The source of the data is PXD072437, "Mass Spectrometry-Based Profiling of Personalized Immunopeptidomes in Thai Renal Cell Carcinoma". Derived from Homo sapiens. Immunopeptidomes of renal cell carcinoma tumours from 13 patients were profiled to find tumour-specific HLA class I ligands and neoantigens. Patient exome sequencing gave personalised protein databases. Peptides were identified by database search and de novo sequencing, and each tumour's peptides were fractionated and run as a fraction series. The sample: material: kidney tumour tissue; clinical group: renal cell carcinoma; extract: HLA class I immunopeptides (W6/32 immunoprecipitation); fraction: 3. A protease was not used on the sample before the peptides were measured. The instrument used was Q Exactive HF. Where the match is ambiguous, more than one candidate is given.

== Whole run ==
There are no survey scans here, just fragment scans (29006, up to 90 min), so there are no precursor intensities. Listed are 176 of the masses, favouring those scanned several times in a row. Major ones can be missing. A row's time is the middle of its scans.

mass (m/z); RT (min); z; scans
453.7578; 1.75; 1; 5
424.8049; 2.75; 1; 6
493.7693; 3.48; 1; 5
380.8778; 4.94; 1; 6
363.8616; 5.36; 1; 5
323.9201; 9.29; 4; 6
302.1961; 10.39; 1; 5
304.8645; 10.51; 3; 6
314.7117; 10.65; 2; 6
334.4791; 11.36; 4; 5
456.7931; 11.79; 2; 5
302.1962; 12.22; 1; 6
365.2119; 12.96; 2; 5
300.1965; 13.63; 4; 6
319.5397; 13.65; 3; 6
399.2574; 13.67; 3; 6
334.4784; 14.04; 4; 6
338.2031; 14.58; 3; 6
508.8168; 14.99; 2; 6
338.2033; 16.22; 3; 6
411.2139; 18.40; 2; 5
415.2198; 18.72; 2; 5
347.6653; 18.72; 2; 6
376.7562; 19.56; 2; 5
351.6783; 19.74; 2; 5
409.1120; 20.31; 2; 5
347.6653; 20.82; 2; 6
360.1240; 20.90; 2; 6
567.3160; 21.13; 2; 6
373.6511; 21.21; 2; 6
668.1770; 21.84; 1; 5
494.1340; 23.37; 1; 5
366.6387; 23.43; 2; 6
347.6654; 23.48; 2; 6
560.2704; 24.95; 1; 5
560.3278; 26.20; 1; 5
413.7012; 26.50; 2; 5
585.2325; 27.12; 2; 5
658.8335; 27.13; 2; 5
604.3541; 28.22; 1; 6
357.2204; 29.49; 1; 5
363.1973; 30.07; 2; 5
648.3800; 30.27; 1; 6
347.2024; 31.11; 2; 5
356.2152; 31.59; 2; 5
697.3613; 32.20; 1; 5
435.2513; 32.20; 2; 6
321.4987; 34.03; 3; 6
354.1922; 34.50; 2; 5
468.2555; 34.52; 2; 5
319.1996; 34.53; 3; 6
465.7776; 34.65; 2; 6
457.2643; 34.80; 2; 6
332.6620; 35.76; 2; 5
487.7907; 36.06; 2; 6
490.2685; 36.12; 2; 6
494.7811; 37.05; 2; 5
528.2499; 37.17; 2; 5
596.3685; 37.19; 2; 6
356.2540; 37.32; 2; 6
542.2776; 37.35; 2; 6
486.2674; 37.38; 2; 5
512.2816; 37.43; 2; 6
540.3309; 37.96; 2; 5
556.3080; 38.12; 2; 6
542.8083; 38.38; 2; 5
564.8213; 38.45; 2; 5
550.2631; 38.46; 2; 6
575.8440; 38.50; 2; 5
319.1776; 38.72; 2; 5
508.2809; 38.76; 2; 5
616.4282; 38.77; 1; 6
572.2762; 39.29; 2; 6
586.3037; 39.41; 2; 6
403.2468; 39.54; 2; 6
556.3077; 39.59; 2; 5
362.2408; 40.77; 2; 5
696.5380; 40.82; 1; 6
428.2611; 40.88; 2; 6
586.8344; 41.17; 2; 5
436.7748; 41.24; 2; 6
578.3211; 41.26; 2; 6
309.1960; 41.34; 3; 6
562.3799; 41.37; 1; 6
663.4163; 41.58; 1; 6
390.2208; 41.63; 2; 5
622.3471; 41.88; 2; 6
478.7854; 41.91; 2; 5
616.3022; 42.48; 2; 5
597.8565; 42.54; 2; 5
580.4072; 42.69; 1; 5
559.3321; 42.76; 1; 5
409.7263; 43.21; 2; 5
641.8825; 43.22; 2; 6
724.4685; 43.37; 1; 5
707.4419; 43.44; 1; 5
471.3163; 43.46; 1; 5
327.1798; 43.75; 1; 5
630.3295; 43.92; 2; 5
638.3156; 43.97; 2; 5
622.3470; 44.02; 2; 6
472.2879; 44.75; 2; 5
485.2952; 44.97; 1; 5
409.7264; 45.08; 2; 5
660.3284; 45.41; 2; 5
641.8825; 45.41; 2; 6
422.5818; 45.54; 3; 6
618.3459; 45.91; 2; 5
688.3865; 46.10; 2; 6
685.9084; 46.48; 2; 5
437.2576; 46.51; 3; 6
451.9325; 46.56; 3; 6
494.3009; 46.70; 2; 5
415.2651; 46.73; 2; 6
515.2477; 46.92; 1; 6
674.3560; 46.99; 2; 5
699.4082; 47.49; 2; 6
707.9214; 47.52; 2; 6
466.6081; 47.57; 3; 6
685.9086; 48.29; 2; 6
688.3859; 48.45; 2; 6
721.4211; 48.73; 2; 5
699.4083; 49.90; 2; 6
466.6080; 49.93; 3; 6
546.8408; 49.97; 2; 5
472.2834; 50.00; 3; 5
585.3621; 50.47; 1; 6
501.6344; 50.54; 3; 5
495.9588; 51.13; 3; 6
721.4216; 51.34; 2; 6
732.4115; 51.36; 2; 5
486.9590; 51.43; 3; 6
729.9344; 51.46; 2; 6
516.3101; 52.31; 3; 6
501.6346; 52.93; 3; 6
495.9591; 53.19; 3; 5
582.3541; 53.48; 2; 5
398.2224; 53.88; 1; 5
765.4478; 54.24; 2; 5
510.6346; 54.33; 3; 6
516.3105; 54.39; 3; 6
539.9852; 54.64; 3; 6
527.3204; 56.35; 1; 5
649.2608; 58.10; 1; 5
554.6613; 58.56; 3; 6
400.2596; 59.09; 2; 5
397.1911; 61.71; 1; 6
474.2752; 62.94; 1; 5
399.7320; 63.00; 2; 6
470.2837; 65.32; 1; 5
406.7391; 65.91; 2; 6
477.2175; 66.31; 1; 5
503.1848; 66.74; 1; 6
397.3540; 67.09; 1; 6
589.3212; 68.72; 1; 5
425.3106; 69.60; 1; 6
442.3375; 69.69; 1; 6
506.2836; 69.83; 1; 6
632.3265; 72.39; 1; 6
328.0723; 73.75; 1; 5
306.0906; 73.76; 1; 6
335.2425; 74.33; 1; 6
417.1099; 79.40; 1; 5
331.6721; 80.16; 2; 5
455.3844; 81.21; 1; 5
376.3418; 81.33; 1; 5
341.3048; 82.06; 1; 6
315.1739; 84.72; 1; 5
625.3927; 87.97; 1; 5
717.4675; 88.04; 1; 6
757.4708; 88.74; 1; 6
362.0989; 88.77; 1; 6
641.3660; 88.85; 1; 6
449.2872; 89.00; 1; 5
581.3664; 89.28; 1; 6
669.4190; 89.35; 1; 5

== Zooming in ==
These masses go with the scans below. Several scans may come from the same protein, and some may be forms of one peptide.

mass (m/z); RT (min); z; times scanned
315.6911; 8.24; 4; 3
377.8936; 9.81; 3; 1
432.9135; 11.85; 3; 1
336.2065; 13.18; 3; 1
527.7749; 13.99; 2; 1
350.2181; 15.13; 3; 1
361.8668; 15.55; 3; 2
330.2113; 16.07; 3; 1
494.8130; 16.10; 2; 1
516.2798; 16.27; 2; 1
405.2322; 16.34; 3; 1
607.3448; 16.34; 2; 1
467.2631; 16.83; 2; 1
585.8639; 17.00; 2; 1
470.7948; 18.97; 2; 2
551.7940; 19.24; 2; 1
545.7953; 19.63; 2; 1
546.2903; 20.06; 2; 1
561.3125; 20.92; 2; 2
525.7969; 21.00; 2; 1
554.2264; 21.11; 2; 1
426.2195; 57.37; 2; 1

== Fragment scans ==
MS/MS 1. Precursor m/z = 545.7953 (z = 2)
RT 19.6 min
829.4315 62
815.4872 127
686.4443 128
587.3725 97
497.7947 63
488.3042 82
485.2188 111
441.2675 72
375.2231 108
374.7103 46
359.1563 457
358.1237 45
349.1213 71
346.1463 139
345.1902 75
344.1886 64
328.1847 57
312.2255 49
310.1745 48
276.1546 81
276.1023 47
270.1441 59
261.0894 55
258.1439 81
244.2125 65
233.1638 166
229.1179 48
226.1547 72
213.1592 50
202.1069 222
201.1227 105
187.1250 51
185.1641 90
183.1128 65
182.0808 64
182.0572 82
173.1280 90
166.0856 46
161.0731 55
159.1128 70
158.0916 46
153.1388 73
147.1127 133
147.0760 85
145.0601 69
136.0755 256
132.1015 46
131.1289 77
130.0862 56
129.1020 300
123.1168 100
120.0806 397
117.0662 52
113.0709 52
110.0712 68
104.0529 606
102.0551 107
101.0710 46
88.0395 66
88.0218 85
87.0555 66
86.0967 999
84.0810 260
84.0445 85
Assignment: SGMEVVLVEK [firm]
From: Doublecortin domain-containing protein 1 (DCDC1, M0R2J8)
Ions assigned: y1 +K = 147.1127, y2 +E = 276.1546, y3 +V = 375.2231, y4 +L = 488.3042, y5 +V = 587.3725, y6 +V = 686.4443, y7 +E = 815.4872, b2 +SG = 145.0601, b3 +M = 276.1023, y1-H2O = 129.1020, y1-NH3 = 130.0862, y2-H2O = 258.1439, a2 = 117.0662, int(EVV-H2O) = 310.1745, int(VVL) = 312.2255, int(EVV) = 328.1847, int(EVVL) = 441.2675, imm. E-H2O = 84.0445, imm. K-NH3 = 84.0810, imm. L/I = 86.0967, imm. E = 102.0551, imm. M = 104.0529

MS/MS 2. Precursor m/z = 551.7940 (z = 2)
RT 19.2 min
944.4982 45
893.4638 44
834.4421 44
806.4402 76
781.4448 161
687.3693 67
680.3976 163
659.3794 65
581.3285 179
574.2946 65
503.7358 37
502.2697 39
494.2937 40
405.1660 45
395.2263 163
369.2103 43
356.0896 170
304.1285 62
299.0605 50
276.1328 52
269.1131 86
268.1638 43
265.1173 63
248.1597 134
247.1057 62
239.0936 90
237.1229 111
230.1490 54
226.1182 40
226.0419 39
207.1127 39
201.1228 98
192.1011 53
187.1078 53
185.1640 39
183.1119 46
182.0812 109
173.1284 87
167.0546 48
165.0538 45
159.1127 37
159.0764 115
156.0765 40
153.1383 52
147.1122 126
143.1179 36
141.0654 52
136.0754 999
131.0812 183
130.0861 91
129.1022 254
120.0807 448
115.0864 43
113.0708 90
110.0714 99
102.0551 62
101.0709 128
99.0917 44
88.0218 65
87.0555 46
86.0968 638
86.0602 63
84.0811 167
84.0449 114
Assignment: GTYTVSVFTK [firm]
From: Tyrosine-protein kinase ITK/TSK (ITK, Q08881)
Ions assigned: y1 +K = 147.1122, y2 +T = 248.1597, y3 +F = 395.2263, y4 +V = 494.2937, y5 +S = 581.3285, y6 +V = 680.3976, y7 +T = 781.4448, y8 +Y = 944.4982, b2 +GT = 159.0764, y1-H2O = 129.1022, y1-NH3 = 130.0861, y2-H2O = 230.1490, b2-H2O = 141.0654, b3-H2O = 304.1285, a2 = 131.0812, int(VS-CO) = 159.1127, int(TV-CO) = 173.1284, int(TV-H2O) = 183.1119, int(VS) = 187.1078, int(TV) = 201.1228, int(TY-CO) = 237.1229, int(TY-H2O) = 247.1057, int(TY) = 265.1173, imm. K-NH3 = 84.0811, imm. F = 120.0807, imm. Y = 136.0754

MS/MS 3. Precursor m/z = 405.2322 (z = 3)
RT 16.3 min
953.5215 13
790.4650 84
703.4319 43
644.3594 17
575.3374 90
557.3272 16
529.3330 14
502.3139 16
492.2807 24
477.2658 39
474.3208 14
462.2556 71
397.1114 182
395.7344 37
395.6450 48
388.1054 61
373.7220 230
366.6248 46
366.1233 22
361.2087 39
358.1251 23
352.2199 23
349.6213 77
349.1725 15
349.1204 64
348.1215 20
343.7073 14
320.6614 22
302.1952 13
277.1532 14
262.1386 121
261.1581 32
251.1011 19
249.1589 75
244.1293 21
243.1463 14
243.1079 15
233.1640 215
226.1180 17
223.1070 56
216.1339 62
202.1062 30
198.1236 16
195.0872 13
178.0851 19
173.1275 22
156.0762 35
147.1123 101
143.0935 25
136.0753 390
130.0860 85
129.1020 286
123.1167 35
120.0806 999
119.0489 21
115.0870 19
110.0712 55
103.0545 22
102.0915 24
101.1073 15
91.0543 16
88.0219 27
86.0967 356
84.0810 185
Assignment: FLYSKLTVDK [firm]
From: Immunoglobulin heavy constant gamma 1 (IGHG1, P01857) (or a close relative)
Ions assigned: y1 +K = 147.1123, y2 +D = 262.1386, y3 +V = 361.2087, y4 +T = 462.2556, y5 +L = 575.3374, y6 +K = 703.4319, y6^2 = 352.2199, y7 +S = 790.4650, y7^2 = 395.7344, y8 +Y = 953.5215, y8^2 = 477.2658, b2 +FL = 261.1581, y1-H2O = 129.1020, y1-NH3 = 130.0860, y2-H2O = 244.1293, y5-H2O = 557.3272, y6-NH3^2 = 343.7073, b2-H2O = 243.1463, a2 = 233.1640, int(SK-H2O) = 198.1236, int(SK) = 216.1339, int(YS-CO) = 223.1070, int(LY-CO) = 249.1589, int(YS) = 251.1011, int(LY) = 277.1532, int(LYSK) = 492.2807, imm. K-NH3 = 84.0810, imm. L/I = 86.0967, imm. K = 101.1073, imm. F = 120.0806, imm. Y = 136.0753

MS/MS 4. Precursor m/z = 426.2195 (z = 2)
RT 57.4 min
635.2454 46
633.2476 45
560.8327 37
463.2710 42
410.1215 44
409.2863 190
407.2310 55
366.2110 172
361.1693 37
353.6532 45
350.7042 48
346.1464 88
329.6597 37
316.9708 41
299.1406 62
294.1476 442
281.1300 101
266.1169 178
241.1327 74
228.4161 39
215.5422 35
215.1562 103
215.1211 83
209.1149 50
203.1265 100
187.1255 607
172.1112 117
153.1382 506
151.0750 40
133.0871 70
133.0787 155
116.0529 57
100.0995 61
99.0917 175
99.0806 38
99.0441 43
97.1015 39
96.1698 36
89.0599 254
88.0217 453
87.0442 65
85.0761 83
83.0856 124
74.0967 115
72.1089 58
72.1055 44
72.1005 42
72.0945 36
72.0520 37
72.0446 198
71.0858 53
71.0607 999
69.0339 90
Assignment: none found

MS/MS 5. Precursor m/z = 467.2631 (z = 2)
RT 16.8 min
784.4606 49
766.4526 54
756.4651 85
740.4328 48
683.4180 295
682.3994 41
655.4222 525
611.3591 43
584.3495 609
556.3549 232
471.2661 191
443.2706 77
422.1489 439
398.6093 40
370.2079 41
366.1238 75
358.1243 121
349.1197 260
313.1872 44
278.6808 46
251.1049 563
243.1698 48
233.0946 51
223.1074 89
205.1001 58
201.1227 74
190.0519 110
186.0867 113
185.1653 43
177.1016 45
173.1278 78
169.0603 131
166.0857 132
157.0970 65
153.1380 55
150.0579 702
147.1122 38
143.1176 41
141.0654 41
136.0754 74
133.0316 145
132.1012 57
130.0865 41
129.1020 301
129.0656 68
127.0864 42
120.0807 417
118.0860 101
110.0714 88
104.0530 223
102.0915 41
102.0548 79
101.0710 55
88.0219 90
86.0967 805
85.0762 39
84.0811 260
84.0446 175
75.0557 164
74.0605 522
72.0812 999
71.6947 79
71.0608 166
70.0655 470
Assignment: GRTGVLVTM [firm]
From: Tyrosine-protein phosphatase non-receptor type 3 (PTPN3, P26045)
Ions assigned: y1 +M = 150.0579, y2 +T = 251.1049, b5 = 471.2661, b6 +L = 584.3495, b7 +V = 683.4180, b8 +T = 784.4606, y2-H2O = 233.0946, b8-H2O = 766.4526, a5 = 443.2706, a6 = 556.3549, a7 = 655.4222, a8 = 756.4651, int(GV-CO) = 129.1020, int(GV) = 157.0970, int(VT-CO) = 173.1278, int(VT) = 201.1227, imm. V = 72.0812, imm. T = 74.0605, imm. L/I = 86.0967, imm. M = 104.0530

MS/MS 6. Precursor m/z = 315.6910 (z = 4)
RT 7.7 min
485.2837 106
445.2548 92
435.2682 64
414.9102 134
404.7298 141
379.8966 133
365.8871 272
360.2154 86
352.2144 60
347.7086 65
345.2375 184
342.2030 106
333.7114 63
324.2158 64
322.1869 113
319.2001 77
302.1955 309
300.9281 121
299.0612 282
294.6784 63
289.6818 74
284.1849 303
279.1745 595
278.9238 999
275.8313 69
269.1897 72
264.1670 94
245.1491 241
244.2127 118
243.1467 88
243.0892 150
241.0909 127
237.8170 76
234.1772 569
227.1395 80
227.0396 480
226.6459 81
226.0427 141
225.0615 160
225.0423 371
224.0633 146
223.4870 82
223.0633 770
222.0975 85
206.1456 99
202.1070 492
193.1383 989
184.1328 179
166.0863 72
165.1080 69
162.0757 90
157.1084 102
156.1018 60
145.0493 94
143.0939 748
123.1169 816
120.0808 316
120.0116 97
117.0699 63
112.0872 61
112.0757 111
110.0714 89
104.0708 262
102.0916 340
Assignment: RRRLENIRF [good]
From: NEDD8 ultimate buster 1 (NUB1, Q9Y5A7)
Ions assigned: y1 +F = 166.0863, y2 +R = 322.1869, y3 +I = 435.2682, b2^2 +RR = 157.1084, b5^3 +RLE = 237.8170, b6^3 +N = 275.8313, b3-NH3^2 = 226.6459, b5-NH3^2 = 347.7086, b6-NH3^2 = 404.7298, imm. R-NH3 = 112.0872, imm. F = 120.0808

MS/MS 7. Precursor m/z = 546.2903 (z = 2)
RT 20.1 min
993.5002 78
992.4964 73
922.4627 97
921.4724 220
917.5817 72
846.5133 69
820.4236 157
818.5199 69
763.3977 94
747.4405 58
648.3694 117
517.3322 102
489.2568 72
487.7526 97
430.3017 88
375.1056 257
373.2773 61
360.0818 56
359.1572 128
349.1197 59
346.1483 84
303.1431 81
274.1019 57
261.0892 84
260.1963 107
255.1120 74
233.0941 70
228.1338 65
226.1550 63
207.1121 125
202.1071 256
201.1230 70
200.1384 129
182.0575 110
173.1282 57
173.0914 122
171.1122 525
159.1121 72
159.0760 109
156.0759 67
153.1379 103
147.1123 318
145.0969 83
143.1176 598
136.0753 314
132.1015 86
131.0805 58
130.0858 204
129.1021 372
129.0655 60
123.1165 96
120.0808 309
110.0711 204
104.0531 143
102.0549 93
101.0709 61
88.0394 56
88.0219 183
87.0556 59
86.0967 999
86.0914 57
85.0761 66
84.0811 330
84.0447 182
Assignment: VATGDMSGLLK [firm]
From: Angio-associated migratory cell protein (AAMP, Q13685)
Ions assigned: y1 +K = 147.1123, y2 +L = 260.1963, y3 +L = 373.2773, y4 +G = 430.3017, y5 +S = 517.3322, y6 +M = 648.3694, y7 +D = 763.3977, y8 +G = 820.4236, y9 +T = 921.4724, y10 +A = 992.4964, b2 +VA = 171.1122, y1-H2O = 129.1021, y1-NH3 = 130.0858, y10-H2O^2 = 487.7526, a2 = 143.1176, int(TG-CO) = 131.0805, int(AT-CO) = 145.0969, int(TG) = 159.0760, int(AT) = 173.0914, int(TGD) = 274.1019, imm. K-NH3 = 84.0811, imm. L/I = 86.0967, imm. D = 88.0394, imm. M = 104.0531, y10 M+1 = 993.5002

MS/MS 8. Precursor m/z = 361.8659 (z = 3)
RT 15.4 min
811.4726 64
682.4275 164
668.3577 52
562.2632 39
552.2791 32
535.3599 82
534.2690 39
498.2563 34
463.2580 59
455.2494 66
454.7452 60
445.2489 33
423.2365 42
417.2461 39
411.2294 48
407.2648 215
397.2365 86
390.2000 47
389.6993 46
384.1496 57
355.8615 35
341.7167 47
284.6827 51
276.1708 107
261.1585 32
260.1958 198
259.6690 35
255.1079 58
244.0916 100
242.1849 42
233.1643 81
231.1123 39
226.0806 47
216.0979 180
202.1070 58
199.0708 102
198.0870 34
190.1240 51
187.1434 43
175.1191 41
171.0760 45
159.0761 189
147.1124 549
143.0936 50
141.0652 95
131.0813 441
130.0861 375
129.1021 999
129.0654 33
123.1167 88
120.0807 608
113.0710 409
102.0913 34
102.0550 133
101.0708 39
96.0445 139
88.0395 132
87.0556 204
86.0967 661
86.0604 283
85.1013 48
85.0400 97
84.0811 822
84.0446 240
Assignment: GTNEFKFLK [firm]
From: Protocadherin beta-2 (PCDHB2, Q9Y5E7) (or a close relative)
Ions assigned: y1 +K = 147.1124, y2 +L = 260.1958, y3 +F = 407.2648, y4 +K = 535.3599, y5 +F = 682.4275, y5^2 = 341.7167, y6 +E = 811.4726, y7^2 +N = 463.2580, b2 +GT = 159.0761, y1-H2O = 129.1021, y1-NH3 = 130.0861, y2-H2O = 242.1849, y4-NH3^2 = 259.6690, y6-H2O^2 = 397.2365, y7-NH3^2 = 454.7452, b2-H2O = 141.0652, b3-H2O = 255.1079, b4-H2O = 384.1496, a2 = 131.0813, precursor-H2O^3 = 355.8615, int(TN-H2O) = 198.0870, int(TN) = 216.0979, int(NE-H2O) = 226.0806, int(FL-CO) = 233.1643, int(NE) = 244.0916, int(FL) = 261.1585, int(FK) = 276.1708, int(FKF) = 423.2365, int(EFKF) = 552.2791, imm. E-H2O = 84.0446, imm. K-NH3 = 84.0811, imm. L/I = 86.0967, imm. N = 87.0556, imm. E = 102.0550, imm. F = 120.0807, y7-NH3^2 M+1 = 455.2494

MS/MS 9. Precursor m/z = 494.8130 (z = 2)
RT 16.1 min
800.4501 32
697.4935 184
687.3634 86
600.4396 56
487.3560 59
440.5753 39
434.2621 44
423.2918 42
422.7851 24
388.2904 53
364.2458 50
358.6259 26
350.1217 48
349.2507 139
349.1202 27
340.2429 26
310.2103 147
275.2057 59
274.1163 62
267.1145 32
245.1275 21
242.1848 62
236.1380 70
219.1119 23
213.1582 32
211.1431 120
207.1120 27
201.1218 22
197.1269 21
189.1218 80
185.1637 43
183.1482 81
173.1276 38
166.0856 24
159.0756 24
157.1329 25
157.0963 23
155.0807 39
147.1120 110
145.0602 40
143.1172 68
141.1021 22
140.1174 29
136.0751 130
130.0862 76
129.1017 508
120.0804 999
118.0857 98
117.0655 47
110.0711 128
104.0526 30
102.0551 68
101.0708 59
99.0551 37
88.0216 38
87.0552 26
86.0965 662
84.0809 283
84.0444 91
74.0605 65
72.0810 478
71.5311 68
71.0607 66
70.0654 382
Assignment: GSFPLVLKK [firm]
From: Thyrotroph embryonic factor (TEF, Q10587)
Ions assigned: y1 +K = 147.1120, y2 +K = 275.2057, y3 +L = 388.2904, y4 +V = 487.3560, y5 +L = 600.4396, y6 +P = 697.4935, y6^2 = 349.2507, y7^2 +F = 422.7851, b2 +GS = 145.0602, y1-H2O = 129.1017, y1-NH3 = 130.0862, b3-H2O = 274.1163, a2 = 117.0655, int(PL-CO) = 183.1482, int(LV-CO) = 185.1637, int(PL) = 211.1431, int(LV) = 213.1582, int(LK) = 242.1848, int(FP) = 245.1275, int(PLV) = 310.2103, int(PLVL) = 423.2918, imm. P = 70.0654, imm. V = 72.0810, imm. K-NH3 = 84.0809, imm. L/I = 86.0965, imm. F = 120.0804

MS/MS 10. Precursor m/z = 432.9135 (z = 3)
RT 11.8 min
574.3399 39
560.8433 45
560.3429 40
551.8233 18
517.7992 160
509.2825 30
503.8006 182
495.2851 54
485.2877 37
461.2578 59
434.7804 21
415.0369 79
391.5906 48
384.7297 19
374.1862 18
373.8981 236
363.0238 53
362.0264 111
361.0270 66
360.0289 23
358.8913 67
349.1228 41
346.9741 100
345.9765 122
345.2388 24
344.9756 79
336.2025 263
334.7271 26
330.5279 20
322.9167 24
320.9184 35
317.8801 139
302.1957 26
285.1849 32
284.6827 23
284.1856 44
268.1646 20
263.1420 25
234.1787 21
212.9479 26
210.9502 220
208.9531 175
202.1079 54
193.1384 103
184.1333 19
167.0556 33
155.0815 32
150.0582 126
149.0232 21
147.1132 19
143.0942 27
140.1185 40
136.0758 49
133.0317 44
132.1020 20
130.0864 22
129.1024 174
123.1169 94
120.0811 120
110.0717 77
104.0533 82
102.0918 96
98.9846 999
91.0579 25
Assignment: RRYYKPGLLM [good]
From: Stearoyl-CoA desaturase (SCD, O00767)
Ions assigned: y1 +M = 150.0582, y2 +L = 263.1420, b7^2 = 461.2578, b8^2 +L = 517.7992, b9^2 +L = 574.3399, b8-NH3^2 = 509.2825, imm. M = 104.0533, imm. Y = 136.0758

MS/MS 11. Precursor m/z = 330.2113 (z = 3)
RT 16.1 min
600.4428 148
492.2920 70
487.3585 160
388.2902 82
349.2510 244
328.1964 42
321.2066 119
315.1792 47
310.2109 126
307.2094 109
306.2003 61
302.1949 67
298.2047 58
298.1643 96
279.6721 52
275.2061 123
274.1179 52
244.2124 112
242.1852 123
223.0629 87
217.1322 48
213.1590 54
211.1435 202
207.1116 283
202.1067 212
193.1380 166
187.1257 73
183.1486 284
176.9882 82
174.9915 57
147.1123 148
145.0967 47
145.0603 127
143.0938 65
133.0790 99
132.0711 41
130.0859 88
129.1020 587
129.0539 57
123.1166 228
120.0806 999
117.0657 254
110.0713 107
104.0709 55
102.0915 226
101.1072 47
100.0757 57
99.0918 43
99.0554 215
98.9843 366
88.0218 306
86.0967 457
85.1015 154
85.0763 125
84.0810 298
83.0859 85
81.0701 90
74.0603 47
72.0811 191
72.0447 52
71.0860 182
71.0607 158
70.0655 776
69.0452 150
Same neutral mass as scan 9, in a different charge state and at about the same time. The peaks in common include scan 9's b2, y1, y2, y3, y4, y5 and y6^2.
Assignment: GSFPLVLKK [firm]
From: Thyrotroph embryonic factor (TEF, Q10587)
Ions assigned: y1 +K = 147.1123, y1^2 = 74.0603, y2 +K = 275.2061, y3 +L = 388.2902, y4 +V = 487.3585, y5 +L = 600.4428, y6^2 +P = 349.2510, b2 +GS = 145.0603, y1-H2O = 129.1020, y1-NH3 = 130.0859, b3-H2O = 274.1179, a2 = 117.0657, int(PLV) = 310.2109, imm. P = 70.0655, imm. V = 72.0811, imm. K-NH3 = 84.0810, imm. L/I = 86.0967, imm. K = 101.1072, imm. F = 120.0806

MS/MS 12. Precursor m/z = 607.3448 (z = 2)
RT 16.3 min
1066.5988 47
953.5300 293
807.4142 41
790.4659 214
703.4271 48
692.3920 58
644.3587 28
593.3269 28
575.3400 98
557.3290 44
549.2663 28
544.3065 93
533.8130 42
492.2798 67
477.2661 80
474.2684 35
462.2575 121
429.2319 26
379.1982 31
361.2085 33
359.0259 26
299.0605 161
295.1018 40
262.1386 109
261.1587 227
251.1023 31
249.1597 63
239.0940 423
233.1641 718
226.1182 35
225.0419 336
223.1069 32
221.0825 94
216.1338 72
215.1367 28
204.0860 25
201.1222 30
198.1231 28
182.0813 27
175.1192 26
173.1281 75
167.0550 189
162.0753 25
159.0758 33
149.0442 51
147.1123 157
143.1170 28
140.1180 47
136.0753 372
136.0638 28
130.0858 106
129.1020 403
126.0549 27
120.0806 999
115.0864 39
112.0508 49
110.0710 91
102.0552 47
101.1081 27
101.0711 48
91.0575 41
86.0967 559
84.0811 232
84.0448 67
Same neutral mass as scan 3, at another charge and at about the same time. Shared peaks include scan 3's y2, y3, y4, y5, y6, y7, y8 and y8^2.
Assignment: FLYSKLTVDK [firm]
From: Immunoglobulin heavy constant gamma 1 (IGHG1, P01857) (or a close relative)
Ions assigned: y1 +K = 147.1123, y2 +D = 262.1386, y3 +V = 361.2085, y4 +T = 462.2575, y5 +L = 575.3400, y6 +K = 703.4271, y7 +S = 790.4659, y8 +Y = 953.5300, y8^2 = 477.2661, y9 +L = 1066.5988, y9^2 = 533.8130, b2 +FL = 261.1587, y1-H2O = 129.1020, y1-NH3 = 130.0858, y5-H2O = 557.3290, a2 = 233.1641, int(TV-CO) = 173.1281, int(SK-H2O) = 198.1231, int(TV) = 201.1222, int(LT) = 215.1367, int(SK) = 216.1338, int(YS-CO) = 223.1069, int(YS) = 251.1023, int(YSK) = 379.1982, int(LTVD) = 429.2319, int(LYSK) = 492.2798, imm. K-NH3 = 84.0811, imm. L/I = 86.0967, imm. K = 101.1081, imm. F = 120.0806, imm. Y = 136.0753

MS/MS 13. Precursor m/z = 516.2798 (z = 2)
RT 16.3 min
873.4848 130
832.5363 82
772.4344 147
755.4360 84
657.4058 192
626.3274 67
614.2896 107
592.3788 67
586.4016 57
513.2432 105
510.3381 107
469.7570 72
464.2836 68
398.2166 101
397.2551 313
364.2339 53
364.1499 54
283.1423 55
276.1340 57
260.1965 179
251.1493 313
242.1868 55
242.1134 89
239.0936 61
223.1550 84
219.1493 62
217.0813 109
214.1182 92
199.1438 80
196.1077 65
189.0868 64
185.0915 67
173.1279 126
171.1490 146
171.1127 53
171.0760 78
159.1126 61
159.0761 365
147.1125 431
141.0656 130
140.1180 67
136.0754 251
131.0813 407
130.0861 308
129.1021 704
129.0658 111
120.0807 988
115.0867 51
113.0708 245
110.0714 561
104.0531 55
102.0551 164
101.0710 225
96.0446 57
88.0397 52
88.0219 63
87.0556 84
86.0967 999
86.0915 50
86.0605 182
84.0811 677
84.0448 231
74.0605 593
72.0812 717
Assignment: GTTDFIHLK [firm]
From: Probable JmjC domain-containing histone demethylation protein 2C (JMJD1C, Q15652)
Ions assigned: y1 +K = 147.1125, y2 +L = 260.1965, y3 +H = 397.2551, y4 +I = 510.3381, y5 +F = 657.4058, y6 +D = 772.4344, y7 +T = 873.4848, b2 +GT = 159.0761, y1-H2O = 129.1021, y1-NH3 = 130.0861, y2-H2O = 242.1868, b2-H2O = 141.0656, b3-H2O = 242.1134, a2 = 131.0813, int(TD-CO) = 189.0868, int(TD) = 217.0813, int(IH-CO) = 223.1550, int(IH) = 251.1493, int(TDF) = 364.1499, int(IHL) = 364.2339, int(FIH) = 398.2166, int(DFIH) = 513.2432, imm. T = 74.0605, imm. K-NH3 = 84.0811, imm. L/I = 86.0967, imm. D = 88.0397, imm. H = 110.0714, imm. F = 120.0807

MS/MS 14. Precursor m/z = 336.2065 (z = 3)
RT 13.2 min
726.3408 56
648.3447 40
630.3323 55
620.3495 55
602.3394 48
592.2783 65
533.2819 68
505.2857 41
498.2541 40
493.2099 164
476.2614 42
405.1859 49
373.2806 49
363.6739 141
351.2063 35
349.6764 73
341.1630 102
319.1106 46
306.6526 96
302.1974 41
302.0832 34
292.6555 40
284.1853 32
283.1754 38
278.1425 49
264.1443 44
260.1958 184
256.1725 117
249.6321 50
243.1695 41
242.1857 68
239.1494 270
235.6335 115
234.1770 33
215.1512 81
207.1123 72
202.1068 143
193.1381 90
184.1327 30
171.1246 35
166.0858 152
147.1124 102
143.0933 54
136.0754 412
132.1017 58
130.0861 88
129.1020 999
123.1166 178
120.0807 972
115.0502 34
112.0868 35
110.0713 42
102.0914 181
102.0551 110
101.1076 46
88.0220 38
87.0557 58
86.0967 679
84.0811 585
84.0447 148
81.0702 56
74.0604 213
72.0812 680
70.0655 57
Assignment: VRYGGTLKL [firm]
From: Matrix-remodeling-associated protein 5 (MXRA5, Q9NR99)
Ions assigned: y1 +L = 132.1017, y2 +K = 260.1958, y3 +L = 373.2806, b4 = 476.2614, b5 +G = 533.2819, y2-H2O = 242.1857, y2-NH3 = 243.1695, b2-NH3 = 239.1494, b2-NH3^2 = 120.0807, a5 = 505.2857, int(GG-CO) = 87.0557, int(GG) = 115.0502, imm. V = 72.0812, imm. T = 74.0604, imm. K-NH3 = 84.0811, imm. L/I = 86.0967, imm. K = 101.1076, imm. R-NH3 = 112.0868, imm. Y = 136.0754

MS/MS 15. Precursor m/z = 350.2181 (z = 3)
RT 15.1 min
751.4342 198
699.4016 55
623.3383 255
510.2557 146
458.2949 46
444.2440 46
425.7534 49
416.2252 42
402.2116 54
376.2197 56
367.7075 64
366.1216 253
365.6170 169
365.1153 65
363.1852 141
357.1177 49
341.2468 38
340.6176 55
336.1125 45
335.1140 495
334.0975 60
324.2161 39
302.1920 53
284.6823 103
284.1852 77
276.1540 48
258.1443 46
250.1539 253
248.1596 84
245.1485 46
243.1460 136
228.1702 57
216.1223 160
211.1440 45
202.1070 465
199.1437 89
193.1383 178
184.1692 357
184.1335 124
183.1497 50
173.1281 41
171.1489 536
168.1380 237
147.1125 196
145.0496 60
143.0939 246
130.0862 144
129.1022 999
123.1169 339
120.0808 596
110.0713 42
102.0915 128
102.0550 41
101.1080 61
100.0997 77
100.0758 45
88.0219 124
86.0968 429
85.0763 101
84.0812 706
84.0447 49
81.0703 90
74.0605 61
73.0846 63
Assignment: VVVKLFSEK [firm]
From: Peroxisomal acyl-coenzyme A oxidase 1 (ACOX1, Q15067)
Ions assigned: y1 +K = 147.1125, y1^2 = 74.0605, y2 +E = 276.1540, y3 +S = 363.1852, y4 +F = 510.2557, y5 +L = 623.3383, y6 +K = 751.4342, y6^2 = 376.2197, y7^2 +V = 425.7534, b2 +VV = 199.1437, y1-H2O = 129.1022, y1-NH3 = 130.0862, y2-H2O = 258.1443, y6-NH3^2 = 367.7075, a2 = 171.1489, imm. E-H2O = 84.0447, imm. K-NH3 = 84.0812, imm. L/I = 86.0968, imm. K = 101.1080, imm. E = 102.0550, imm. F = 120.0808

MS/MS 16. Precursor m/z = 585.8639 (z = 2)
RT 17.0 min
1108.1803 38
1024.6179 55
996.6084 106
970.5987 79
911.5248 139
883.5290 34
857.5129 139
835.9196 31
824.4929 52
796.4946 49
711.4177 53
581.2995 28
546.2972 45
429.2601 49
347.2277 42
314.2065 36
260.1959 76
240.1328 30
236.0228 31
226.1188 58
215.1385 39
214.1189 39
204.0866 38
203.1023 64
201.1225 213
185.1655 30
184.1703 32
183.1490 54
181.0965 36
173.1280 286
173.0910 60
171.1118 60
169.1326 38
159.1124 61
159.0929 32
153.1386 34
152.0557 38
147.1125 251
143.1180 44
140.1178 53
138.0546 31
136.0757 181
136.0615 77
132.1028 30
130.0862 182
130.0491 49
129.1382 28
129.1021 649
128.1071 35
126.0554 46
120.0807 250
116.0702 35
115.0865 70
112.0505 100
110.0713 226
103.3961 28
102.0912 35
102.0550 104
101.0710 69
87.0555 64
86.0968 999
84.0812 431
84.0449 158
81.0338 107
Assignment: SIIPRGSLSLK [firm]
From: Transformation/transcription domain-associated protein (TRRAP, Q9Y4A5)
Ions assigned: y1 +K = 147.1125, y2 +L = 260.1959, y3 +S = 347.2277, y8 = 857.5129, y8^2 = 429.2601, y9 +I = 970.5987, b2 +SI = 201.1225, b3 +I = 314.2065, b7 = 711.4177, b8 +L = 824.4929, b9 +S = 911.5248, b10 +L = 1024.6179, y1-H2O = 129.1021, y1-NH3 = 130.0862, a2 = 173.1280, a9 = 883.5290, imm. K-NH3 = 84.0812, imm. L/I = 86.0968

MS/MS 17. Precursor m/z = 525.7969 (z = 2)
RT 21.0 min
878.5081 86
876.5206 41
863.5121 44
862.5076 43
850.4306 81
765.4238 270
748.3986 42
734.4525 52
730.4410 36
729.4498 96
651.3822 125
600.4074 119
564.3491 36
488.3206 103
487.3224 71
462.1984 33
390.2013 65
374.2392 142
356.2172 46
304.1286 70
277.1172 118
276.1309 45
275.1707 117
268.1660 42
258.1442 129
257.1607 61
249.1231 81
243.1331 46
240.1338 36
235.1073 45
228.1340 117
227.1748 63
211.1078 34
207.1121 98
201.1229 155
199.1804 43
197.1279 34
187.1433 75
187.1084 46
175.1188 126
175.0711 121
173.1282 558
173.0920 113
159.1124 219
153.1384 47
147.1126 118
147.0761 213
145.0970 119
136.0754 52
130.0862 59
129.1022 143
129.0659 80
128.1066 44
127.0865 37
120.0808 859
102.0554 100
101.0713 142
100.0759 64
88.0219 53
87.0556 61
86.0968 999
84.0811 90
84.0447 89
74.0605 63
Assignment: SSFELIVQK [firm]
From: Importin subunit beta-1 (KPNB1, Q14974)
Ions assigned: y1 +K = 147.1126, y2 +Q = 275.1707, y3 +V = 374.2392, y4 +I = 487.3224, y5 +L = 600.4074, y6 +E = 729.4498, y7 +F = 876.5206, b2 +SS = 175.0711, y1-H2O = 129.1022, y1-NH3 = 130.0862, y2-H2O = 257.1607, y2-NH3 = 258.1442, b3-H2O = 304.1286, a2 = 147.0761, int(LI-CO) = 199.1804, int(SF-CO) = 207.1121, int(LI) = 227.1748, int(VQ) = 228.1340, int(SF) = 235.1073, int(EL) = 243.1331, int(FE-CO) = 249.1231, int(FE) = 277.1172, int(ELI) = 356.2172, int(FEL) = 390.2013, imm. E-H2O = 84.0447, imm. K-NH3 = 84.0811, imm. L/I = 86.0968, imm. Q = 101.0713, imm. E = 102.0554, imm. F = 120.0808

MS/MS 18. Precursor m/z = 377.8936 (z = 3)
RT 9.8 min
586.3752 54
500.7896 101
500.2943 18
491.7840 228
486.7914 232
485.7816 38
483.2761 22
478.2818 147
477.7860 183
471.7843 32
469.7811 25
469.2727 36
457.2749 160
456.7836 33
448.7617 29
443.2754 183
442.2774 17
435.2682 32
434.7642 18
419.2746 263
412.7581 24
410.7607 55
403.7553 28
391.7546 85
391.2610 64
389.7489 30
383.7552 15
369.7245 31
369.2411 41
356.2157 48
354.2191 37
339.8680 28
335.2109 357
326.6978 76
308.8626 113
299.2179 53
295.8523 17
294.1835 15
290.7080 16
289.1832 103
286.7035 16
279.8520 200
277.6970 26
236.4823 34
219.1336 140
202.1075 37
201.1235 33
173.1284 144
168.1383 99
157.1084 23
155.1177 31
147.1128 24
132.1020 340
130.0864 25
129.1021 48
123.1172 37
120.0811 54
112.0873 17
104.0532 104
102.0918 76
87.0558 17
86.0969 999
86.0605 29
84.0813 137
Assignment: RIKRDIMSI [firm]
From: Ubiquitin-conjugating enzyme E2 Z (UBE2Z, Q9H832)
Ions assigned: y1 +I = 132.1020, y2 +S = 219.1336, b4^2 = 277.6970, b5^2 +D = 335.2109, b6^2 +I = 391.7546, b7^2 +M = 457.2749, b8^2 +S = 500.7896, y2-H2O = 201.1235, b5-NH3^2 = 326.6978, b7-NH3^2 = 448.7617, b8-H2O^2 = 491.7840, imm. K-NH3 = 84.0813, imm. L/I = 86.0969, imm. M = 104.0532, imm. R-NH3 = 112.0873

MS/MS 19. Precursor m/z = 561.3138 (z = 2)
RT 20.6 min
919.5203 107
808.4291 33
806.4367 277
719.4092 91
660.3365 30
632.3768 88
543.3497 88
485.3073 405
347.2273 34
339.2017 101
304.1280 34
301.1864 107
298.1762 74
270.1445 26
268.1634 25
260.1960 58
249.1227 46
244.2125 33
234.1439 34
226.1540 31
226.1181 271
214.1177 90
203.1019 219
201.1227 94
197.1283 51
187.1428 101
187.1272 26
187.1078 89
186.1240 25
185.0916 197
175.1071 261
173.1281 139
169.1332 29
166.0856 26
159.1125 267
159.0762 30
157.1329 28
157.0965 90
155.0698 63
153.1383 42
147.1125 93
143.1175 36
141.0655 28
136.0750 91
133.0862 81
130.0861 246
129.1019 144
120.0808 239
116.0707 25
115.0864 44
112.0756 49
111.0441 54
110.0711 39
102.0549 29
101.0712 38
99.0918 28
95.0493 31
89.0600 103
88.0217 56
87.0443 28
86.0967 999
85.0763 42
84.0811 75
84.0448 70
Assignment: TTISSFPQLK [firm]
From: Sorting nexin-25 (SNX25, Q9H3E2)
Ions assigned: y1 +K = 147.1125, y2 +L = 260.1960, y4 +PQ = 485.3073, y5 +F = 632.3768, y6 +S = 719.4092, y7 +S = 806.4367, y8 +I = 919.5203, b2 +TT = 203.1019, y1-H2O = 129.1019, y1-NH3 = 130.0861, b2-H2O = 185.0916, b3-H2O = 298.1762, a2 = 175.1071, int(IS-CO) = 173.1281, int(IS) = 201.1227, int(PQ) = 226.1181, int(PQL) = 339.2017, imm. Q-NH3 = 84.0448, imm. K-NH3 = 84.0811, imm. L/I = 86.0967, imm. Q = 101.0712, imm. F = 120.0808

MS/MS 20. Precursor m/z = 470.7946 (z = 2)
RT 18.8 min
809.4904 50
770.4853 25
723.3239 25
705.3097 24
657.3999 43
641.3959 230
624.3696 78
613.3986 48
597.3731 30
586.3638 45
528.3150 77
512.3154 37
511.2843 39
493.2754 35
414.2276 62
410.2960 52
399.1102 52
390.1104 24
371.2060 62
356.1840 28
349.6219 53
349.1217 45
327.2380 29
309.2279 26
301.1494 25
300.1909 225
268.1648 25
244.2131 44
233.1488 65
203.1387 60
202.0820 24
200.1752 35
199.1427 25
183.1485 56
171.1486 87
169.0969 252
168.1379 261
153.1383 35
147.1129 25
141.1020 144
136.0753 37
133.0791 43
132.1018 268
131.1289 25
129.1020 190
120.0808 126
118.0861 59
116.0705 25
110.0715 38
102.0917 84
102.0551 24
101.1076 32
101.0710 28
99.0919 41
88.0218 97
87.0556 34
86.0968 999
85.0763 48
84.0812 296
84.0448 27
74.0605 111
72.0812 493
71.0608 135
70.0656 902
Assignment: KVVSNLPAI [good]
Ions assigned: y1 +I = 132.1018, y2 +A = 203.1387, y3 +P = 300.1909, b3 +KVV = 327.2380, b5 +SN = 528.3150, b6 +L = 641.3959, b8 +PA = 809.4904, b3-H2O = 309.2279, b5-NH3 = 511.2843, b6-NH3 = 624.3696, a1 = 101.1076, a2 = 200.1752, a6 = 613.3986, int(PA-CO) = 141.1020, int(PA) = 169.0969, int(VV-CO) = 171.1486, int(VV) = 199.1427, int(SN) = 202.0820, int(VSN) = 301.1494, imm. P = 70.0656, imm. V = 72.0812, imm. K-NH3 = 84.0812, imm. L/I = 86.0968, imm. N = 87.0556

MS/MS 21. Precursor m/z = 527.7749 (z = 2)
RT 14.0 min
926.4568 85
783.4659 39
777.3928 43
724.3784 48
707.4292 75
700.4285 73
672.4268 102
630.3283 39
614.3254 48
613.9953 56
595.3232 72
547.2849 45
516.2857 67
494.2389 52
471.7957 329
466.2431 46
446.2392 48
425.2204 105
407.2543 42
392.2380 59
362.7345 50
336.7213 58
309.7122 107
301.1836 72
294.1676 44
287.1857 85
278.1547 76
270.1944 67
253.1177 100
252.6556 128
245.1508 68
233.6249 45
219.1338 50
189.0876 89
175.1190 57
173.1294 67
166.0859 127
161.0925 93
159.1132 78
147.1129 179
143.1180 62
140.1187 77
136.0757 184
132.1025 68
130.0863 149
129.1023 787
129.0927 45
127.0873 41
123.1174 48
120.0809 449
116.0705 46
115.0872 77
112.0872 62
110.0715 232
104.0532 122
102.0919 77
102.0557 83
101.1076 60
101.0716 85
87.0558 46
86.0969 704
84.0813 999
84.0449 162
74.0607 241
Assignment: KAMEGIFMK [firm]
From: Stromal cell-derived factor 2 (SDF2, Q99470)
Ions assigned: y1 +K = 147.1129, y2 +M = 278.1547, y3 +F = 425.2204, y5 +GI = 595.3232, y6 +E = 724.3784, y8 +AM = 926.4568, b6 = 630.3283, b7 +F = 777.3928, y1-H2O = 129.1023, y1-NH3 = 130.0863, a1 = 101.1076, imm. E-H2O = 84.0449, imm. K-NH3 = 84.0813, imm. L/I = 86.0969, imm. E = 102.0557, imm. M = 104.0532, imm. F = 120.0809

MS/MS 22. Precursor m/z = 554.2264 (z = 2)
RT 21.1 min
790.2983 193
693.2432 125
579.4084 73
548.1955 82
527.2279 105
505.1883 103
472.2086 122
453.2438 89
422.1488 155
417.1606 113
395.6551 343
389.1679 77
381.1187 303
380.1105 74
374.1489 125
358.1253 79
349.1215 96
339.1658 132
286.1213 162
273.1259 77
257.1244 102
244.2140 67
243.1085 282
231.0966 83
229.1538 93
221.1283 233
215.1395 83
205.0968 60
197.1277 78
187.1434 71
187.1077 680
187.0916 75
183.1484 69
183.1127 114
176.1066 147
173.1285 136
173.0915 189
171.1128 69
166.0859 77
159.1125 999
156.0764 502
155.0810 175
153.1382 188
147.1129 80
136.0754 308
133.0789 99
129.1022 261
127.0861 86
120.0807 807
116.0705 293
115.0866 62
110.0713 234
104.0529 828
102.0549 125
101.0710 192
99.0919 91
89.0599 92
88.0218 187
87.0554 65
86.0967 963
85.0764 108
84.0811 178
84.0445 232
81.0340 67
Assignment: SVMPGMMMSH [firm]
From: Pre-mRNA-processing factor 40 homolog A (PRPF40A, O75400)
Ions assigned: y1 +H = 156.0764, y2 +S = 243.1085, y3 +M = 374.1489, y4 +M = 505.1883, y7 +PGM = 790.2983, y7^2 = 395.6551, b2 +SV = 187.1077, a2 = 159.1125, int(MPG) = 286.1213, int(MPGM) = 417.1606, imm. M = 104.0529, imm. H = 110.0713

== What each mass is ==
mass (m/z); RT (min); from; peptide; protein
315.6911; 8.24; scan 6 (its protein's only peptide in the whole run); RRRLENIRF; NUB1 (rests on one peptide)
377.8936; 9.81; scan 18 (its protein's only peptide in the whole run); RIKRDIMSI; UBE2Z (rests on one peptide)
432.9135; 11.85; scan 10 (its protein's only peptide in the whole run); RRYYKPGLLM; SCD (rests on one peptide)
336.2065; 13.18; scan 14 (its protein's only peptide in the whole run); VRYGGTLKL; MXRA5 (rests on one peptide)
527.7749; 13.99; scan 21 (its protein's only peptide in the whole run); KAMEGIFMK; SDF2 (rests on one peptide)
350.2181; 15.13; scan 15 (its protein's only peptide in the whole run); VVVKLFSEK; ACOX1 (rests on one peptide)
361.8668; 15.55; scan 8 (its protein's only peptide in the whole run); GTNEFKFLK; PCDHB2 (or a close relative) (rests on one peptide)
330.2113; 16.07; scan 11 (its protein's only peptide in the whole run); GSFPLVLKK; TEF (rests on one peptide)
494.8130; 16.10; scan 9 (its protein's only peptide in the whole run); GSFPLVLKK; TEF (rests on one peptide)
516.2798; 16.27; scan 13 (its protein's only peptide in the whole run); GTTDFIHLK; JMJD1C (rests on one peptide)
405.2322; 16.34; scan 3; FLYSKLTVDK; IGHG1 (or a close relative)
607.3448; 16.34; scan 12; FLYSKLTVDK; IGHG1 (or a close relative)
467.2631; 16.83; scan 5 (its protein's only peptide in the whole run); GRTGVLVTM; PTPN3 (rests on one peptide)
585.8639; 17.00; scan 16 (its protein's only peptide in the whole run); SIIPRGSLSLK; TRRAP (rests on one peptide)
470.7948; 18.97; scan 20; KVVSNLPAI; -
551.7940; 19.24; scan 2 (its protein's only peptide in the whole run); GTYTVSVFTK; ITK (rests on one peptide)
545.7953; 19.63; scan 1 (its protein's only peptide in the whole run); SGMEVVLVEK; DCDC1 (rests on one peptide)
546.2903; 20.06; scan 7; VATGDMSGLLK; AAMP
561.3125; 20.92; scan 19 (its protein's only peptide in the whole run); TTISSFPQLK; SNX25 (rests on one peptide)
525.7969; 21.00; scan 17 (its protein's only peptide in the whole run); SSFELIVQK; KPNB1 (rests on one peptide)
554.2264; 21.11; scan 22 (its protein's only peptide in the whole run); SVMPGMMMSH; PRPF40A (rests on one peptide)
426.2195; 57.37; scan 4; unknown; -